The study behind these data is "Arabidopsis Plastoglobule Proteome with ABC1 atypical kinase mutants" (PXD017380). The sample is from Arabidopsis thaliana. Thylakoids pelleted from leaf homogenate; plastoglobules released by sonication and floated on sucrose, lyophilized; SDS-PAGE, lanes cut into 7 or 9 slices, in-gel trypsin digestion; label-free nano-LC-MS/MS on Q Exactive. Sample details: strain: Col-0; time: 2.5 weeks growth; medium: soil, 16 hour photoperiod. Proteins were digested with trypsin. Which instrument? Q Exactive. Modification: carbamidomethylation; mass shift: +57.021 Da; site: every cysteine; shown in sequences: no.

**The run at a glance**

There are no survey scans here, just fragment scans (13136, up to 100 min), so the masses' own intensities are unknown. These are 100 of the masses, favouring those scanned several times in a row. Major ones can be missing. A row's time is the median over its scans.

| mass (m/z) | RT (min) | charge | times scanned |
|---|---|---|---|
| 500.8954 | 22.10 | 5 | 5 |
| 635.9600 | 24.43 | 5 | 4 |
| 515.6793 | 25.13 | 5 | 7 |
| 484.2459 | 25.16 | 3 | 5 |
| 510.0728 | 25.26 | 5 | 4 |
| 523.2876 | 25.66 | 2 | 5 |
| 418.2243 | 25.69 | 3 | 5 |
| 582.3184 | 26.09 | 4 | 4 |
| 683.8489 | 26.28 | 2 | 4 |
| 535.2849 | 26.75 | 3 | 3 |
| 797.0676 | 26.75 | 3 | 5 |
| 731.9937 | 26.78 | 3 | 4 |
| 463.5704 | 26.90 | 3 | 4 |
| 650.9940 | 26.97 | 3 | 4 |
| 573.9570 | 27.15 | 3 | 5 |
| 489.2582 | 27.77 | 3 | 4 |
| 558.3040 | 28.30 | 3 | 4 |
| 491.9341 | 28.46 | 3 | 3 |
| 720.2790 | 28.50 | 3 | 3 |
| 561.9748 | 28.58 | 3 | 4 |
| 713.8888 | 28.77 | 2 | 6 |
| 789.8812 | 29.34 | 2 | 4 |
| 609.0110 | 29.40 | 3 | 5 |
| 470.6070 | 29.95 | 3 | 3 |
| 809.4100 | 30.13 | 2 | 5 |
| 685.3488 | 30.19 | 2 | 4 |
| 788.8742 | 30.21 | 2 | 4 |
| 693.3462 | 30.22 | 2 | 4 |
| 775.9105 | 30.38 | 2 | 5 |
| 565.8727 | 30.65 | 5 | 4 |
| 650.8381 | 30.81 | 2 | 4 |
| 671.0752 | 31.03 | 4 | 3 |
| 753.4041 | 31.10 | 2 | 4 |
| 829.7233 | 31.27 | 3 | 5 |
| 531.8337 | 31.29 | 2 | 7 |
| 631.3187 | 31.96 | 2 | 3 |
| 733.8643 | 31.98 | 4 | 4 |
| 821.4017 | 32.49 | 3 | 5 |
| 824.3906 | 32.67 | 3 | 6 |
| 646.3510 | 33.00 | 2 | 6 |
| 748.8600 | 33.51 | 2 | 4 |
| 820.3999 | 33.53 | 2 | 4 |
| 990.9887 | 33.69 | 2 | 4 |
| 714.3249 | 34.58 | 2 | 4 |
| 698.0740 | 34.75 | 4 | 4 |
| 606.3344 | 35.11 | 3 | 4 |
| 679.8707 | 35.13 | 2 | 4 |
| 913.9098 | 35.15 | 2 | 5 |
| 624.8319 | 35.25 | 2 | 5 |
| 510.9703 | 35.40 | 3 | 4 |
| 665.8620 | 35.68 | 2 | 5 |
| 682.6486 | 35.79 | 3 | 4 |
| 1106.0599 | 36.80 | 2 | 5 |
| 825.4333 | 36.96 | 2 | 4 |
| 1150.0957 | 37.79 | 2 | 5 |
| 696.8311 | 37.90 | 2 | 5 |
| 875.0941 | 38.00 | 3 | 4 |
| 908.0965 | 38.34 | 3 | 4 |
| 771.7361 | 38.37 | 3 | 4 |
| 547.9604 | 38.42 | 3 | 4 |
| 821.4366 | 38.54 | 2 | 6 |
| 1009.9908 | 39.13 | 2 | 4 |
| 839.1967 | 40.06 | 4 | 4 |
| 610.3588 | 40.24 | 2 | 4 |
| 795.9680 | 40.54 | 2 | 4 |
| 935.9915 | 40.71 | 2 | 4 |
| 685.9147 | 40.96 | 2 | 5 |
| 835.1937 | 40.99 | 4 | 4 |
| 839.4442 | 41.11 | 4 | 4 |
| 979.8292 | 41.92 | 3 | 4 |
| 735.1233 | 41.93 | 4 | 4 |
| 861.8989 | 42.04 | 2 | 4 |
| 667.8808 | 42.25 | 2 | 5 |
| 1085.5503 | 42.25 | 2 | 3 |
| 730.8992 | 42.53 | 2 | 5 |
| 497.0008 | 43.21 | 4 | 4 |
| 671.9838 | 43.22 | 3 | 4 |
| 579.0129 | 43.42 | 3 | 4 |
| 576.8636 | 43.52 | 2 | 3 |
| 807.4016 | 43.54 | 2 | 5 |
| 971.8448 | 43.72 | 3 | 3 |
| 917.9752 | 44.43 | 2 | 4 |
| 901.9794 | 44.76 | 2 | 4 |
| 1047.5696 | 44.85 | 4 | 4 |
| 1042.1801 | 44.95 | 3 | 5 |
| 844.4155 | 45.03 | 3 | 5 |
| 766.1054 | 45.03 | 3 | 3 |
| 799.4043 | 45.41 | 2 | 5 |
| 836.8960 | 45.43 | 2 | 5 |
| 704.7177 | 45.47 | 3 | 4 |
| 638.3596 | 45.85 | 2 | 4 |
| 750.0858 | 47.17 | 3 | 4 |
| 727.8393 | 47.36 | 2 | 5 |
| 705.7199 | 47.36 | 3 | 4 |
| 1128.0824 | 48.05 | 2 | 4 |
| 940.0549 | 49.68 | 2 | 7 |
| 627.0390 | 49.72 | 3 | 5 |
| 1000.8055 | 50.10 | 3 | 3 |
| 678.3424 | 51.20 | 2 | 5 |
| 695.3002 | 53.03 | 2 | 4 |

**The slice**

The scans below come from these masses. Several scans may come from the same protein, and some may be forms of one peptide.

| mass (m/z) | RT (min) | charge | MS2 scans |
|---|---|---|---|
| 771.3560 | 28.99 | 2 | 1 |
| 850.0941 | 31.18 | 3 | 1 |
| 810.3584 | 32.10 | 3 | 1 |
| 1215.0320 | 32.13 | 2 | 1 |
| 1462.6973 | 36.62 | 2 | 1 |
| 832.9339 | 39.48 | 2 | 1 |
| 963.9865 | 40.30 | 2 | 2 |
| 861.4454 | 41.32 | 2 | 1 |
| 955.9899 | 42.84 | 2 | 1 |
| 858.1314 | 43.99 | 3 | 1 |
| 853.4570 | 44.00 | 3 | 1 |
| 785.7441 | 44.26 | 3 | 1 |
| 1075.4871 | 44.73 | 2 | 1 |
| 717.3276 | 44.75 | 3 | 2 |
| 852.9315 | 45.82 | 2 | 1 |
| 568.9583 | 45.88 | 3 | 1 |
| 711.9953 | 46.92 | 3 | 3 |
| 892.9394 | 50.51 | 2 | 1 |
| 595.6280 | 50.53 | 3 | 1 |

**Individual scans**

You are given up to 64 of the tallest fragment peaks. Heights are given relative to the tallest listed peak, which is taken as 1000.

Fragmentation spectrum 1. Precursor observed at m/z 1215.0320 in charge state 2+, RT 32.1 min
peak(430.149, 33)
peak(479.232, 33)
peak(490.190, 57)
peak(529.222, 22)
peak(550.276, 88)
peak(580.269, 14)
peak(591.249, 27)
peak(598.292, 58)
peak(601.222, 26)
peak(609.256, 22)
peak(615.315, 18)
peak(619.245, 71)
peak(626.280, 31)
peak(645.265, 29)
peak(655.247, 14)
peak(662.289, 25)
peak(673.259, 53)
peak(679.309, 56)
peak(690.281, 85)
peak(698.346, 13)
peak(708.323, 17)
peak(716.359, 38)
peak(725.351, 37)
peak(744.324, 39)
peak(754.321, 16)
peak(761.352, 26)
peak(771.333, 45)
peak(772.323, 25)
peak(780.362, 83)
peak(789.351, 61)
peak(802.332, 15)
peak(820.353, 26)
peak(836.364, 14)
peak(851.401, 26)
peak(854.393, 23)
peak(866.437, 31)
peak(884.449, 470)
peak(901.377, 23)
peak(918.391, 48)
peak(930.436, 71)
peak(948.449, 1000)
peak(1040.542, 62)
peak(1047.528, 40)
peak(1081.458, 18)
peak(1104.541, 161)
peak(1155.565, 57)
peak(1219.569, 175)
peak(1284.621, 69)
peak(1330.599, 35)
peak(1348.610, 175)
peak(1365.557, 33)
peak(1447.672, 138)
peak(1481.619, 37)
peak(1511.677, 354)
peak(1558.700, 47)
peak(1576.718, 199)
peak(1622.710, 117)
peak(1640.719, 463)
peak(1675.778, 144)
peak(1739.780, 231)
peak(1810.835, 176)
Annotation:
y4 479.232
y5 550.276
a5 591.249
y6-CH4SO 615.315
b5 619.245
b6-CH4SO 626.280
y6-NH3 662.289
b6-NH3 673.259
y6 679.309
b6 690.281
y7-CH4SO 716.359
b7-CH4SO 725.351
a7 761.352
b7-H2O 771.333
b7-NH3 772.323
y7 780.362
b7 789.351
y8 851.401
b8-CH4SO 854.393
y9-CH4SO 884.449
b8-NH3 901.377
b8 918.391
y9-H2O 930.436
y9 948.449
y11-CH4SO 1040.542
y10 1047.528
b9 1081.458
y11 1104.541
y12-CH4SO 1155.565
y12 1219.569
y13-CH4SO 1284.621
y13-H2O 1330.599
y13 1348.610
y14-CH4SO 1447.672
b13 1481.619
y14 1511.677
y15-CH4SO 1576.718
y15-H2O 1622.710
y15 1640.719
y16 1739.780
y17 1810.835
Peptide: M(+15.99)LNDEAVEYEDGVPATEAQM(+15.99)GK
Conf.: 0.99
Protein: Cytochrome c1 1, heme protein, mitochondrial (CYC1-1, Q9LK29)

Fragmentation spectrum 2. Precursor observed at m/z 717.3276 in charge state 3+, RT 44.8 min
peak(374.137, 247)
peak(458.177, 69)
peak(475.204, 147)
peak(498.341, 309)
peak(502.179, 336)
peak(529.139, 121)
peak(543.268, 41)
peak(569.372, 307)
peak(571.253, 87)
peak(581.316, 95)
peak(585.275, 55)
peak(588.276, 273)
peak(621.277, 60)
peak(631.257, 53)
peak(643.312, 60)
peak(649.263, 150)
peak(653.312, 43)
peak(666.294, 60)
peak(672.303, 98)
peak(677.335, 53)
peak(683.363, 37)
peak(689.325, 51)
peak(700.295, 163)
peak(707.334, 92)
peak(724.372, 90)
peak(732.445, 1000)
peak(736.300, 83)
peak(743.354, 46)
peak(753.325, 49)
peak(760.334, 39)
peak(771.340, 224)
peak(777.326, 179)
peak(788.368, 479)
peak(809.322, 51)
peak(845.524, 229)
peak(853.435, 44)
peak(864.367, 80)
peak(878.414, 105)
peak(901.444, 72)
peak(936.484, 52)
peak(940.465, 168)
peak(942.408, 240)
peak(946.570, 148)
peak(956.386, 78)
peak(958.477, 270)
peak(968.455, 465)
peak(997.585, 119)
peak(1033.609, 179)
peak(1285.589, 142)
Annotation:
b5-NH3 458.177
b5 475.204
b6-NH3 571.253
b6 588.276
b7-NH3 700.295
b8-CH4SO 724.372
b8-NH3 771.340
int PEM(+15.99)QFQ 777.326
b8 788.368
y7-CH4SO 878.414
b9 901.444
b10-H2O 940.465
y7 942.408
b10 958.477
Peptide: AM(+15.99)AANLEALGYSPEM(+15.99)QFQF
Conf.: 0.90
Protein: NADH--cytochrome b5 reductase 1 (CBR1, Q9ZNT1)

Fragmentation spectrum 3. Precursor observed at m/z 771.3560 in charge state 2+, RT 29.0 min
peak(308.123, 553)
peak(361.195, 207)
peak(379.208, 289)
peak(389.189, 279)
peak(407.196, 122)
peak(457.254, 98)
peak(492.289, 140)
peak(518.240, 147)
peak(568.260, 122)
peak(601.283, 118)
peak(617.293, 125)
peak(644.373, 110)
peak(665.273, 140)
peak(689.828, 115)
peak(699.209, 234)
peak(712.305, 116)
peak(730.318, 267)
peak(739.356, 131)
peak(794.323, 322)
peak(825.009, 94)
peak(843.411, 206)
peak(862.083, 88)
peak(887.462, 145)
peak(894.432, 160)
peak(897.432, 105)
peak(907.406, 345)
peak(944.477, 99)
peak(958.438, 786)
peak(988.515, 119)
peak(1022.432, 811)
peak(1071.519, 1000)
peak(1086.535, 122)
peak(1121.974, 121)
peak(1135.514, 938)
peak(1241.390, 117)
Annotation:
b3 308.123
b4-H2O 389.189
b4 407.196
y4 518.240
y9++ 568.260
b6-H2O 617.293
y5 665.273
y12++ 689.828
y6-CH4SO 730.318
p-CH4SO++ 739.356
y6 794.323
y7 907.406
y8-CH4SO 958.438
y8 1022.432
y9-CH4SO 1071.519
y9 1135.514
Peptide: YGSVIDIEM(+15.99)SM(+15.99)HK
Conf.: 0.99
Protein: hypothetical protein (AN1_LOCUS17500, A0A654FMW9)

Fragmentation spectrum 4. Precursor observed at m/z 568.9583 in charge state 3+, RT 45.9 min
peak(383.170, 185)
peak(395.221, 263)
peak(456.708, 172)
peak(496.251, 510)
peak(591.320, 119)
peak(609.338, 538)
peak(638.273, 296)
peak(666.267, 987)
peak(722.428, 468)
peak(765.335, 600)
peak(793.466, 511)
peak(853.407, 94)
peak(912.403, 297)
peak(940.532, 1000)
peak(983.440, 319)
Annotation:
b7++ 383.170
b8++ 456.708
y4 496.251
y5-H2O 591.320
y5 609.338
a6 638.273
b6 666.267
y6 722.428
b7 765.335
y7 793.466
b8 912.403
y8 940.532
b9 983.440
Peptide: HN(-17.03)GPNYVFALLTGYR
Conf.: 0.20
Other contenders: HNGPN(-17.03)YVFALLTGYR (prob. 0.20)
Protein: Cytochrome c1 1, heme protein, mitochondrial (CYC1-1, Q9LK29), if the peptide is right

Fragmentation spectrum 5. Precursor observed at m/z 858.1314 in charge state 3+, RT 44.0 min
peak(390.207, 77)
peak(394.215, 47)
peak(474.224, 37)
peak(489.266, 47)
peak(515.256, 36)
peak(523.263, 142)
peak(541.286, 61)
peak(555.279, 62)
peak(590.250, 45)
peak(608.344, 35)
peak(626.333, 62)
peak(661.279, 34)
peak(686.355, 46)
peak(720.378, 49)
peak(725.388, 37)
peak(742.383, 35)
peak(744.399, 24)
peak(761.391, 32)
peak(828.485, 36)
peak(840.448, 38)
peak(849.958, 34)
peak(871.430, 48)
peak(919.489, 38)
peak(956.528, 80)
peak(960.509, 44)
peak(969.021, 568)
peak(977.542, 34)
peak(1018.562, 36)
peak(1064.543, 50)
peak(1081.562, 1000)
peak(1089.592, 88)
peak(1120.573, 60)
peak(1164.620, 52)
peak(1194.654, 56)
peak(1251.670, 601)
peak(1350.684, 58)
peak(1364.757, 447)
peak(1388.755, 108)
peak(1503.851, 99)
Annotation:
int FEL 390.207
b3 394.215
int PTSTS 474.224
b4 523.263
y9++ 541.286
y11++ 626.333
y5 686.355
y7 871.430
y18-NH3++ 960.509
y18++ 969.021
y9-NH3 1064.543
y9 1081.562
y10 1194.654
y11 1251.670
y12 1364.757
Peptide: FVFELPTSTSVLGLPIGQHISCR(+14.02)
Conf.: 0.35
Protein: NADH--cytochrome b5 reductase 1 (CBR1, Q9ZNT1), if the peptide is right

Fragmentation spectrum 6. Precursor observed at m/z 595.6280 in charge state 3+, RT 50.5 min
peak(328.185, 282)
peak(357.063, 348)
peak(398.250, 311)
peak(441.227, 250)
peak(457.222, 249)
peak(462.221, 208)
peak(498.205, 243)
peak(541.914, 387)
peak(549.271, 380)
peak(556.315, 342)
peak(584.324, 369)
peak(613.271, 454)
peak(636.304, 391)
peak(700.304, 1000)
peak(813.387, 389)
Annotation:
int IDV 328.185
b4 457.222
y5-CH4SO 549.271
y5 613.271
y6 700.304
y7 813.387
Peptide: DLIDVLSSELSGDFM(+15.99)K
Conf.: 0.90
Protein: Annexin D3 (ANN3, Q9SE45)

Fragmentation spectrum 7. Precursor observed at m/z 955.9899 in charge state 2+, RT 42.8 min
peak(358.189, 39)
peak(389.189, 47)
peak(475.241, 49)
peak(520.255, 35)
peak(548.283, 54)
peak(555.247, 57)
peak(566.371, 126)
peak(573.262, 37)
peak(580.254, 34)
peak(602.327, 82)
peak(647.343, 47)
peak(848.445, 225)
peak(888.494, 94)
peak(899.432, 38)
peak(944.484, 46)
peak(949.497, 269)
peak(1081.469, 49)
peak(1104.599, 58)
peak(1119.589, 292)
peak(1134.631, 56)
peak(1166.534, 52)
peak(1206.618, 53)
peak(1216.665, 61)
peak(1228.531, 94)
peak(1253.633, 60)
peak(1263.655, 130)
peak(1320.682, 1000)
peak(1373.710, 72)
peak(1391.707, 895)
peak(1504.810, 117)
Annotation:
b5 520.255
y7 848.445
b11-H2O 944.484
y8 949.497
y10 1119.589
y11 1206.618
y12 1263.655
y13 1320.682
y14-H2O 1373.710
y14 1391.707
y15 1504.810
Peptide: AFGMLAGGSGITPMFQVAR
Conf.: 0.90
Protein: NADH--cytochrome b5 reductase 1 (CBR1, Q9ZNT1)

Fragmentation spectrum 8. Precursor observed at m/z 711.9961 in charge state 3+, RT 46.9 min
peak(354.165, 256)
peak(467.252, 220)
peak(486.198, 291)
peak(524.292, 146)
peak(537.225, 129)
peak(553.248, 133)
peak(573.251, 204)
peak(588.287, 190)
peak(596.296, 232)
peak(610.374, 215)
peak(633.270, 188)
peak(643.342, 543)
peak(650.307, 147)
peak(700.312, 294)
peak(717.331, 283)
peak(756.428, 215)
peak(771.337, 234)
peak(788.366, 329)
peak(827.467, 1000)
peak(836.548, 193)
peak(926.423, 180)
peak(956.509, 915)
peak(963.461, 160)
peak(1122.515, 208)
Relative to scan 2, this peptide measures about 15.99 Da lighter. Shared peaks include that scan's b6 and b8. Shifted by that mass: that scan's y7 to 926.423.
Annotation:
b6-CH4SO 524.292
b6 588.287
y5 700.312
b7 717.331
b8-NH3 771.337
b8 788.366
y7 926.423
Peptide: AM(+15.99)AANLEALGYSPEMQFQF
Conf.: 0.90
Protein: NADH--cytochrome b5 reductase 1 (CBR1, Q9ZNT1)

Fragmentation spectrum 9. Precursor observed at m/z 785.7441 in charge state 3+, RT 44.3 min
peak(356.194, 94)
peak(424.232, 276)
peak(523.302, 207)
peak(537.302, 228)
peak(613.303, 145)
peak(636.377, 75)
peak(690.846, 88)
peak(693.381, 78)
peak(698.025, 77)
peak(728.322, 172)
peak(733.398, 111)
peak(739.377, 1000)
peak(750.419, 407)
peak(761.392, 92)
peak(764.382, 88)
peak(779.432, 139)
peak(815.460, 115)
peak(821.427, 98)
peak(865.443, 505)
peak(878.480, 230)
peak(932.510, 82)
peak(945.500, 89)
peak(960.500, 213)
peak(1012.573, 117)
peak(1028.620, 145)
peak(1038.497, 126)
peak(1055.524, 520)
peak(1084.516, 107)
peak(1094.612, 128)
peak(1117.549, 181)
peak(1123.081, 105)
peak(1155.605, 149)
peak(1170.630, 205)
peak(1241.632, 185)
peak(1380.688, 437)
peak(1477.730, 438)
Annotation:
int LNQ 356.194
b4 523.302
y5 537.302
int PPEVW(+3.99) 613.303
b5 636.377
y13++ 690.846
y7 693.381
int PPEVW(+3.99)D 728.322
b6-NH3 733.398
y14++ 739.377
b6 750.419
y9 865.443
b7 878.480
y10-NH3 1038.497
y10 1055.524
y13 1380.688
y14 1477.730
Peptide: IFYVLNQPPEVW(+3.99)DGGVGFVSK
Conf.: 0.40
Protein: NADH--cytochrome b5 reductase 1 (CBR1, Q9ZNT1), if the peptide is right

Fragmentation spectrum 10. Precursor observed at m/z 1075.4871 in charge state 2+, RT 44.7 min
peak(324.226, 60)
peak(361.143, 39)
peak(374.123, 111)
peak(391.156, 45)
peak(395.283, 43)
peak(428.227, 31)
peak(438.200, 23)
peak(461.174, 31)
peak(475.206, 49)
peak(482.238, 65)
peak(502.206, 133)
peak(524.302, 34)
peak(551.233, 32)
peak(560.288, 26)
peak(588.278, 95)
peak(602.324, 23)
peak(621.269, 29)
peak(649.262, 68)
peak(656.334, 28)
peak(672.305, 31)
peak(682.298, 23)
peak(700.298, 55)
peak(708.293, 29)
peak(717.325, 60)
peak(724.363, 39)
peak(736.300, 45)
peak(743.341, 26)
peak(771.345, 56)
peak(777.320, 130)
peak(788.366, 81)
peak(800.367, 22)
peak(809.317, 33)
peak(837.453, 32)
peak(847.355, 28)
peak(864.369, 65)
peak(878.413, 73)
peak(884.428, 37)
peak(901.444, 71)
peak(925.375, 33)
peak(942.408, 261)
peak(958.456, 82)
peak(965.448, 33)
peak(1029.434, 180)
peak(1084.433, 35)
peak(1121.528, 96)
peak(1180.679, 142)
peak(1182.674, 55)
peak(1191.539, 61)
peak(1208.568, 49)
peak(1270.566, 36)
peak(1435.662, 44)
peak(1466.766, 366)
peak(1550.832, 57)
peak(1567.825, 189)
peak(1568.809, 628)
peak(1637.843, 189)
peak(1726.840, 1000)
The same neutral mass as scan 2, in a different charge state and at about the same time. The peaks in common include that scan's b5, b6, b8, b9, b10 and y7.
Annotation:
int SPEM(+15.99) 461.174
b5 475.206
a6 560.288
b6 588.278
int PEM(+15.99)QF 649.262
b7-NH3 700.298
b7 717.325
b8-CH4SO 724.363
b8-NH3 771.345
int PEM(+15.99)QFQ 777.320
b8 788.366
b9-NH3 884.428
b9 901.444
y7-NH3 925.375
y7 942.408
b10 958.456
y8 1029.434
b11 1121.528
b12-NH3 1191.539
b12 1208.568
Peptide: AM(+15.99)AANLEALGYSPEM(+15.99)QFQF
Conf.: 0.90
Protein: NADH--cytochrome b5 reductase 1 (CBR1, Q9ZNT1)

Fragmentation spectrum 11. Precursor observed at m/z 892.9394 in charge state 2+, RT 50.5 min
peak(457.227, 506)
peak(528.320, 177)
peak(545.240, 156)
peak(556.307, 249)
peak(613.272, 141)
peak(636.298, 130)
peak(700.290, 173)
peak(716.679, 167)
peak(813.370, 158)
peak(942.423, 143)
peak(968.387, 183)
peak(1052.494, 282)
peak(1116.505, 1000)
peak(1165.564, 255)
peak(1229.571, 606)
The same neutral mass as scan 6, at another charge and at about the same time. Shared peaks include that scan's b4, y5, y6 and y7.
Annotation:
b4 457.227
b5 556.307
y5 613.272
y6-CH4SO 636.298
y6 700.290
y7 813.370
y8 942.423
y10-CH4SO 1052.494
y10 1116.505
y11 1229.571
Peptide: DLIDVLSSELSGDFM(+15.99)K
Conf.: 0.90
Protein: Annexin D3 (ANN3, Q9SE45)

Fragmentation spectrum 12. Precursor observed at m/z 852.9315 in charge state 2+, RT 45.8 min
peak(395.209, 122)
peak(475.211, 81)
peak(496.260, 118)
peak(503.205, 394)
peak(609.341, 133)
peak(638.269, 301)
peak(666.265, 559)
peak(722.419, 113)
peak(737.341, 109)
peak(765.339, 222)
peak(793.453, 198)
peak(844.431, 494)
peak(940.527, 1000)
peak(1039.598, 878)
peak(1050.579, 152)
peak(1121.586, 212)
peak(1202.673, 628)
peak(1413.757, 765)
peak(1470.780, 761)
Annotation:
y3 395.209
a5 475.211
y4 496.260
b5 503.205
y5 609.341
a6 638.269
b6 666.265
y6 722.419
a7 737.341
b7 765.339
y7 793.453
p-NH3++ 844.431
y8 940.527
y9 1039.598
y10 1202.673
y12 1413.757
y13 1470.780
Peptide: HN(-17.03)GPNYVFALLTGYR
Conf.: 0.75
Protein: Cytochrome c1 1, heme protein, mitochondrial (CYC1-1, Q9LK29), if the peptide is right

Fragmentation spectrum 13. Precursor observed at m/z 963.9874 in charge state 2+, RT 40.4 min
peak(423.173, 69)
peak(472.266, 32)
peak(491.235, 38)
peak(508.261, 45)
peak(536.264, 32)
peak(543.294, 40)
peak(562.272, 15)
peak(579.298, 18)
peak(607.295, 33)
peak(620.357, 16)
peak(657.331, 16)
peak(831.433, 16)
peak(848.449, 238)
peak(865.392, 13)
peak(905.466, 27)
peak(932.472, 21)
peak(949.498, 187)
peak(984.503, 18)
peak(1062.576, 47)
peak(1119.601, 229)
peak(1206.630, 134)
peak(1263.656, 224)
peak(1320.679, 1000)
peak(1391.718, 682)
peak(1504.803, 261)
Compared with scan 7, this peptide measures about 15.99 Da heavier. Shared peaks include scan 7's y7, y8, y10, y11, y12, y13, y14 and y15.
Annotation:
b4 423.173
a5 508.261
b5 536.264
b6-CH4SO 543.294
a6 579.298
b6 607.295
y5 620.357
y7-NH3 831.433
y7 848.449
b10 865.392
y8-NH3 932.472
y8 949.498
y9 1062.576
y10 1119.601
y11 1206.630
y12 1263.656
y13 1320.679
y14 1391.718
y15 1504.803
Peptide: AFGM(+15.99)LAGGSGITPMFQVAR
Conf.: 0.99
Protein: NADH--cytochrome b5 reductase 1 (CBR1, Q9ZNT1)

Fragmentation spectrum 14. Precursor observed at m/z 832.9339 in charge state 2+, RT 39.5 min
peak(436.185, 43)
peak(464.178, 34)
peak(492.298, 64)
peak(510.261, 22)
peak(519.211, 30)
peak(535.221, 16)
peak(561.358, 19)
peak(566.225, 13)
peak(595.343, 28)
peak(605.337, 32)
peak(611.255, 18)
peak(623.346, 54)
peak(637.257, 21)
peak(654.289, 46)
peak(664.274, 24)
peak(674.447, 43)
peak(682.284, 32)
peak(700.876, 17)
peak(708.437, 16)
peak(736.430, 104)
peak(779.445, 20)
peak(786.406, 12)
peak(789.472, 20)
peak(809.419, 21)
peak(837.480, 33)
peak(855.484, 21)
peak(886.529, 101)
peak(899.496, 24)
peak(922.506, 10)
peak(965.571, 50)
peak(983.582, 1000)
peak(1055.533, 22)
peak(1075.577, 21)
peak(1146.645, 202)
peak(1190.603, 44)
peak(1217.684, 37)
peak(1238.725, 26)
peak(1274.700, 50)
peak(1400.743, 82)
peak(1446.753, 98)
Annotation:
y9++ 492.298
int PPDLS 510.261
y5 561.358
int PPDLSL 623.346
a7 654.289
b7-H2O 664.274
y6 674.447
b7 682.284
y7 789.472
y8 886.529
y9-H2O 965.571
y9 983.582
y10 1146.645
y11 1217.684
y12 1274.700
y14 1446.753
Peptide: FAN(+0.98)GGAYPPDLSLITK
Conf.: 0.95
Protein: Cytochrome c1 1, heme protein, mitochondrial (CYC1-1, Q9LK29)

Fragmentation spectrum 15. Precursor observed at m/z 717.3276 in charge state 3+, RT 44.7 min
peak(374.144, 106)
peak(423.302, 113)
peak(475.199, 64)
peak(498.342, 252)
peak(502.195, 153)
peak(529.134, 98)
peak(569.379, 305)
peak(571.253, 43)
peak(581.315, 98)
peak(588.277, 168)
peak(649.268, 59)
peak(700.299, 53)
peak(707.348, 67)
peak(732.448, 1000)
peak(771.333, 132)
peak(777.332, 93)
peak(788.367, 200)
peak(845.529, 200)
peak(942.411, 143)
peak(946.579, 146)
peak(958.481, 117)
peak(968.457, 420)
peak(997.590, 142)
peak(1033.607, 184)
Same precursor as scan 2 and at about the same time. The peaks in common include scan 2's b5, b6, b8, b10 and y7.
Annotation:
int PEM(+15.99) 374.144
b5 475.199
b6-NH3 571.253
b6 588.277
int PEM(+15.99)QF 649.268
b7-NH3 700.299
b8-NH3 771.333
int PEM(+15.99)QFQ 777.332
b8 788.367
y7 942.411
b10 958.481
Peptide: AM(+15.99)AANLEALGYSPEM(+15.99)QFQF
Conf.: 0.90
Protein: NADH--cytochrome b5 reductase 1 (CBR1, Q9ZNT1)
Probably co-isolated: VPIICTGNDFSTLYAPLIR [z=3] - b4 423.302, y4 498.342, y5 569.379, y6 732.448, y7 845.529, y8 946.579, y9 1033.607

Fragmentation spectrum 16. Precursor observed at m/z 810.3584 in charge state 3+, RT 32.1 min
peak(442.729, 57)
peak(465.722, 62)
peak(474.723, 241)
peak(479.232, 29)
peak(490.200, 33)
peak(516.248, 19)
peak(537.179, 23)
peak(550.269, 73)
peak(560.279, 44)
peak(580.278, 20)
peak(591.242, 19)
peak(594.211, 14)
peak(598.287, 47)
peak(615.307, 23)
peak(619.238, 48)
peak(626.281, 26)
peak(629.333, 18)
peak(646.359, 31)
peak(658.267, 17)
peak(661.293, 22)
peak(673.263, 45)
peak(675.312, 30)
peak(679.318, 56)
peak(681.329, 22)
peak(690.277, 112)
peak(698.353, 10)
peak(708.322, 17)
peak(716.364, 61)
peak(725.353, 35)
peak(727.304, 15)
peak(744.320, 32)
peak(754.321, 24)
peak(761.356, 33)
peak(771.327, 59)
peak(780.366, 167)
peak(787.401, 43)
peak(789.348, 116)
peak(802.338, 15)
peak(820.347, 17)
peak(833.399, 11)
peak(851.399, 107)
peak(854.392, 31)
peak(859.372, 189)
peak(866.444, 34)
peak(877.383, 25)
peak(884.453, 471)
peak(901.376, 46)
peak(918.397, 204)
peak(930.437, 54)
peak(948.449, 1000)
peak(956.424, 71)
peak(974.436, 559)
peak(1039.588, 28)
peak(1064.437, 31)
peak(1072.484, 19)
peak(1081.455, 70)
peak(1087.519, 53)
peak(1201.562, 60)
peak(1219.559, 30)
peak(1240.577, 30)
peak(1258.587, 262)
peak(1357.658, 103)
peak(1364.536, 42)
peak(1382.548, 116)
Same neutral mass as scan 1, in a different charge state and at about the same time. Recurring here: scan 1's b9, y4, y5, y6, y7, y8, y9 and y12.
Annotation:
y9-CH4SO++ 442.729
y9-H2O++ 465.722
y9++ 474.723
y4 479.232
b4 490.200
y5 550.269
int PATEAQ 598.287
b5 619.238
b6-CH4SO 626.281
y6-H2O 661.293
y6 679.318
b6 690.277
y7-CH4SO 716.364
b7-CH4SO 725.353
a7 761.356
b7-H2O 771.327
y7 780.366
y8-CH4SO 787.401
b7 789.348
y8-H2O 833.399
y8 851.399
b8-CH4SO 854.392
y9-CH4SO 884.453
b8-NH3 901.376
b8 918.397
y9-H2O 930.437
y9 948.449
b9-NH3 1064.437
b9 1081.455
y11-NH3 1087.519
y12-H2O 1201.562
y12 1219.559
b12-H2O 1364.536
b12 1382.548
Peptide: M(+15.99)LNDEAVEYEDGVPATEAQM(+15.99)GK
Conf.: 0.99
Protein: Cytochrome c1 1, heme protein, mitochondrial (CYC1-1, Q9LK29)

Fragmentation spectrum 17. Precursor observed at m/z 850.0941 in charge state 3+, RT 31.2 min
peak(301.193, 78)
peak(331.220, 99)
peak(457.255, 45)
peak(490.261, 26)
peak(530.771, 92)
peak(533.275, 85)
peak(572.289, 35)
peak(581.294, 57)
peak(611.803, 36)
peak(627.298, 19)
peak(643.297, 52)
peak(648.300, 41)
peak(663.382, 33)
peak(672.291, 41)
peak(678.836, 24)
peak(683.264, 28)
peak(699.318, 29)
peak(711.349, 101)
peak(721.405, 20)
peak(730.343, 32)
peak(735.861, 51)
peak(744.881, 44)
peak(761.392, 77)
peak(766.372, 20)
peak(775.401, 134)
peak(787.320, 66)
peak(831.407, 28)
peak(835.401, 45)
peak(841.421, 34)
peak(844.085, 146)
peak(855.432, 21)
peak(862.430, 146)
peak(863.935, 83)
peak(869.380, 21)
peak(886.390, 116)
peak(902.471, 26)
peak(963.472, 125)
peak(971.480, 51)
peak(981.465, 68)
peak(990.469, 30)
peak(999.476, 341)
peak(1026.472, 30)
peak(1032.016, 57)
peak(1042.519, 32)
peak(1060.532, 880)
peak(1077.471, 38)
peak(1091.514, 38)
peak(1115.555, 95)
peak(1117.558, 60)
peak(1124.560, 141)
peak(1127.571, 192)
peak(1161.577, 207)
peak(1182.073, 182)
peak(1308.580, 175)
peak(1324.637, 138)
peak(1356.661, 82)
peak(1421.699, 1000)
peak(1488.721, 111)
Annotation:
y10++ 530.771
y5 533.275
y11-H2O++ 572.289
y11++ 581.294
y6 648.300
b7 672.291
y13++ 711.349
b14-H2O++ 735.861
b14++ 744.881
y7 761.392
y14++ 775.401
b8 787.320
b16-NH3++ 835.401
p-H2O+++ 844.085
y8 862.430
b9-NH3 869.380
b9 886.390
y9 963.472
a10 971.480
b10-H2O 981.465
b10 999.476
y19++ 1032.016
y10-H2O 1042.519
y10 1060.532
y21-H2O++ 1115.555
y21++ 1124.560
b11 1127.571
y11 1161.577
y22++ 1182.073
y12 1324.637
y13 1421.699
b14 1488.721
Peptide: GKDGQGEDVIKPYTPTTLDSDVGR
Conf.: 0.99
Protein: NADH--cytochrome b5 reductase 1 (CBR1, Q9ZNT1)

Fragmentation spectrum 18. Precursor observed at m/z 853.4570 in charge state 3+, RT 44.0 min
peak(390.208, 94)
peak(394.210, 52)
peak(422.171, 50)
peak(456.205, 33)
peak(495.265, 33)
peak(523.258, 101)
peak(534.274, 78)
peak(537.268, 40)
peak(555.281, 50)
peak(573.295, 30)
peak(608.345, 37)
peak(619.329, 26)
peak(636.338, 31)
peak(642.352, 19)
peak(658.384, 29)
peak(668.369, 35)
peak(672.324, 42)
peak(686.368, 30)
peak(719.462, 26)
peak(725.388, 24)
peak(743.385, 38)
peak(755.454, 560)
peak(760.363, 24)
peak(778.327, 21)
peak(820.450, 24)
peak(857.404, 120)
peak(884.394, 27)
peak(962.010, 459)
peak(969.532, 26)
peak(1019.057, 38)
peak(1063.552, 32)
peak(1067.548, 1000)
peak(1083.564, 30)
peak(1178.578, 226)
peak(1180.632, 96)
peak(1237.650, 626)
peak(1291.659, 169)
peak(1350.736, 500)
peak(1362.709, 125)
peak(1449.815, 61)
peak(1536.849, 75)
Annotation:
b3 394.210
a4 495.265
b4 523.258
y9++ 534.274
a5 608.345
y11++ 619.329
b5 636.338
y5 672.324
y7 857.404
y18++ 962.010
y9 1067.548
y10 1180.632
y11 1237.650
y12 1350.736
y13 1449.815
y14 1536.849
Peptide: FVFELPTSTSVLGLPIGQHISCR
Conf.: 0.99
Protein: NADH--cytochrome b5 reductase 1 (CBR1, Q9ZNT1)

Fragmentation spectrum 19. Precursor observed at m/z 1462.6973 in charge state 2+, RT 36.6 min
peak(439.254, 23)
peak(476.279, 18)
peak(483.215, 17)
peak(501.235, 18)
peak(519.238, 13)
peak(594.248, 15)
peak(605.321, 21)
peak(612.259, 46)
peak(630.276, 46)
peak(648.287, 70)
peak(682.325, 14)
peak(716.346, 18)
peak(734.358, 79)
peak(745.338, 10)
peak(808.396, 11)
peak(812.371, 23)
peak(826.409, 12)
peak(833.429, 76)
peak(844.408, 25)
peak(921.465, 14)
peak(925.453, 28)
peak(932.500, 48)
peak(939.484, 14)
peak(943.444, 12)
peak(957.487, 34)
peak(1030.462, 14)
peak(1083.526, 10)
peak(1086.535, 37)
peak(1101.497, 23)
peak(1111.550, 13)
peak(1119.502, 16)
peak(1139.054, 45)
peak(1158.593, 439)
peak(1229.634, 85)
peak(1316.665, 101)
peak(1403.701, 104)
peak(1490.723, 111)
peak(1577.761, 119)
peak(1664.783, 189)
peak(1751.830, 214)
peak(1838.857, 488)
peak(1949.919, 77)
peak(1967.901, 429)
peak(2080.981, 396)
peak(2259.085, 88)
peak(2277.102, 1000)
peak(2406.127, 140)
Annotation:
int EPVL 439.254
y4 476.279
b5-H2O 501.235
b5 519.238
y5 605.321
b6-H2O 630.276
b6 648.287
y6-H2O 716.346
y6 734.358
b7 745.338
b8-H2O 826.409
y7 833.429
b8 844.408
y8 932.500
b9-H2O 939.484
b9 957.487
b10 1086.535
y22++ 1139.054
y10 1158.593
y11 1229.634
y12 1316.665
y13 1403.701
y14 1490.723
y15 1577.761
y16 1664.783
y17 1751.830
y18 1838.857
y19-H2O 1949.919
y19 1967.901
y20 2080.981
y22-H2O 2259.085
y22 2277.102
y23 2406.127
Peptide: STTTQEPVLESSSSSSSAPEVVEEEISK
Conf.: 0.99
Protein: hypothetical protein (AN1_LOCUS17500, A0A654FMW9)

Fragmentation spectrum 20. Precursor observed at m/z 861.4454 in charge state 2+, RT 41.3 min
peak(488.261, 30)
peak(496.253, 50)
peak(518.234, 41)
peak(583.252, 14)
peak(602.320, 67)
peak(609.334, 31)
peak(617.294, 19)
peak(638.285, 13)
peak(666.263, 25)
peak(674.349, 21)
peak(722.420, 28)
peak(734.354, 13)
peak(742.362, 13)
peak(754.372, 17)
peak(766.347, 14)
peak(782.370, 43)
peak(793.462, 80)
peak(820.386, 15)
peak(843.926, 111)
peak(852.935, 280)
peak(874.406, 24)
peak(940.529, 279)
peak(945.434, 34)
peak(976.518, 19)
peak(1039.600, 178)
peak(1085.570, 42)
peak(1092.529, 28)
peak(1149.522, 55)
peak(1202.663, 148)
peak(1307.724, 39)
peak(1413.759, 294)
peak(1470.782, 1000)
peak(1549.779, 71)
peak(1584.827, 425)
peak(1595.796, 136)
Annotation:
y4 496.253
y5 609.334
b6-NH3 666.263
y6 722.420
y7 793.462
p-NH3++ 852.935
y8 940.529
y9 1039.600
y10 1202.663
y12 1413.759
y13 1470.782
y14 1584.827
Peptide: HNGPNYVFALLTGYR
Conf.: 0.99
Protein: Cytochrome c1 1, heme protein, mitochondrial (CYC1-1, Q9LK29)

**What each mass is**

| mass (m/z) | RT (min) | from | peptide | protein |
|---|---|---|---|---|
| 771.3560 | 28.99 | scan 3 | YGSVIDIEM(+15.99)SM(+15.99)HK | hypothetical protein (A0A654FMW9) |
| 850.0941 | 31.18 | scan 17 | GKDGQGEDVIKPYTPTTLDSDVGR | CBR1 |
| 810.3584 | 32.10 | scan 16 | M(+15.99)LNDEAVEYEDGVPATEAQM(+15.99)GK | CYC1-1 |
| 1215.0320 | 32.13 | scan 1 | M(+15.99)LNDEAVEYEDGVPATEAQM(+15.99)GK | CYC1-1 |
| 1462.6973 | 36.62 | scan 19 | STTTQEPVLESSSSSSSAPEVVEEEISK | hypothetical protein (A0A654FMW9) |
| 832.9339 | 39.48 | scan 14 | FAN(+0.98)GGAYPPDLSLITK | CYC1-1 |
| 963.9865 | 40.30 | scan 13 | AFGM(+15.99)LAGGSGITPMFQVAR | CBR1 |
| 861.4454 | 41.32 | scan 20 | HNGPNYVFALLTGYR | CYC1-1 |
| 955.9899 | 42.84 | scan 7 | AFGMLAGGSGITPMFQVAR | CBR1 |
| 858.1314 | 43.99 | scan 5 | FVFELPTSTSVLGLPIGQHISCR(+14.02) (only a guess) | CBR1, if the peptide is right |
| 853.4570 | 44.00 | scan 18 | FVFELPTSTSVLGLPIGQHISCR | CBR1 |
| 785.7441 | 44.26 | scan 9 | IFYVLNQPPEVW(+3.99)DGGVGFVSK (only a guess) | CBR1, if the peptide is right |
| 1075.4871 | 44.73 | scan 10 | AM(+15.99)AANLEALGYSPEM(+15.99)QFQF | CBR1 |
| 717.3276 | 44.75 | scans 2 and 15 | AM(+15.99)AANLEALGYSPEM(+15.99)QFQF | CBR1 |
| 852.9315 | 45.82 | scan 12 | HN(-17.03)GPNYVFALLTGYR (uncertain) | CYC1-1, if the peptide is right |
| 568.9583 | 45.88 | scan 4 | HN(-17.03)GPNYVFALLTGYR (only a guess) | CYC1-1, if the peptide is right |
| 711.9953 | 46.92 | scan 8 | AM(+15.99)AANLEALGYSPEMQFQF | CBR1 |
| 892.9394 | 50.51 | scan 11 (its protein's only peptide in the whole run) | DLIDVLSSELSGDFM(+15.99)K | ANN3 (rests on one peptide) |
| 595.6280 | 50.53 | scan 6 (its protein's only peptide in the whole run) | DLIDVLSSELSGDFM(+15.99)K | ANN3 (rests on one peptide) |

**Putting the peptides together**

- Scans 1, 14, 16 and 20: 3 peptides of Cytochrome c1 1, heme protein, mitochondrial (CYC1-1, Q9LK29). These scans cover residues 169-184, 187-201 and 229-250 of its 307 residues. Scans 4 and 12 may belong here too.
- Scans 2, 7, 8, 10, 13, 15, 17 and 18: 4 peptides of NADH--cytochrome b5 reductase 1 (CBR1, Q9ZNT1). These scans cover residues 65-111, 155-173 and 263-281 of its 281 residues. Scans 5 and 9 may belong here too.
- Scans 3 and 19: 2 peptides of hypothetical protein (AN1_LOCUS17500, A0A654FMW9). These scans cover residues 66-93 and 117-129 of its 304 residues.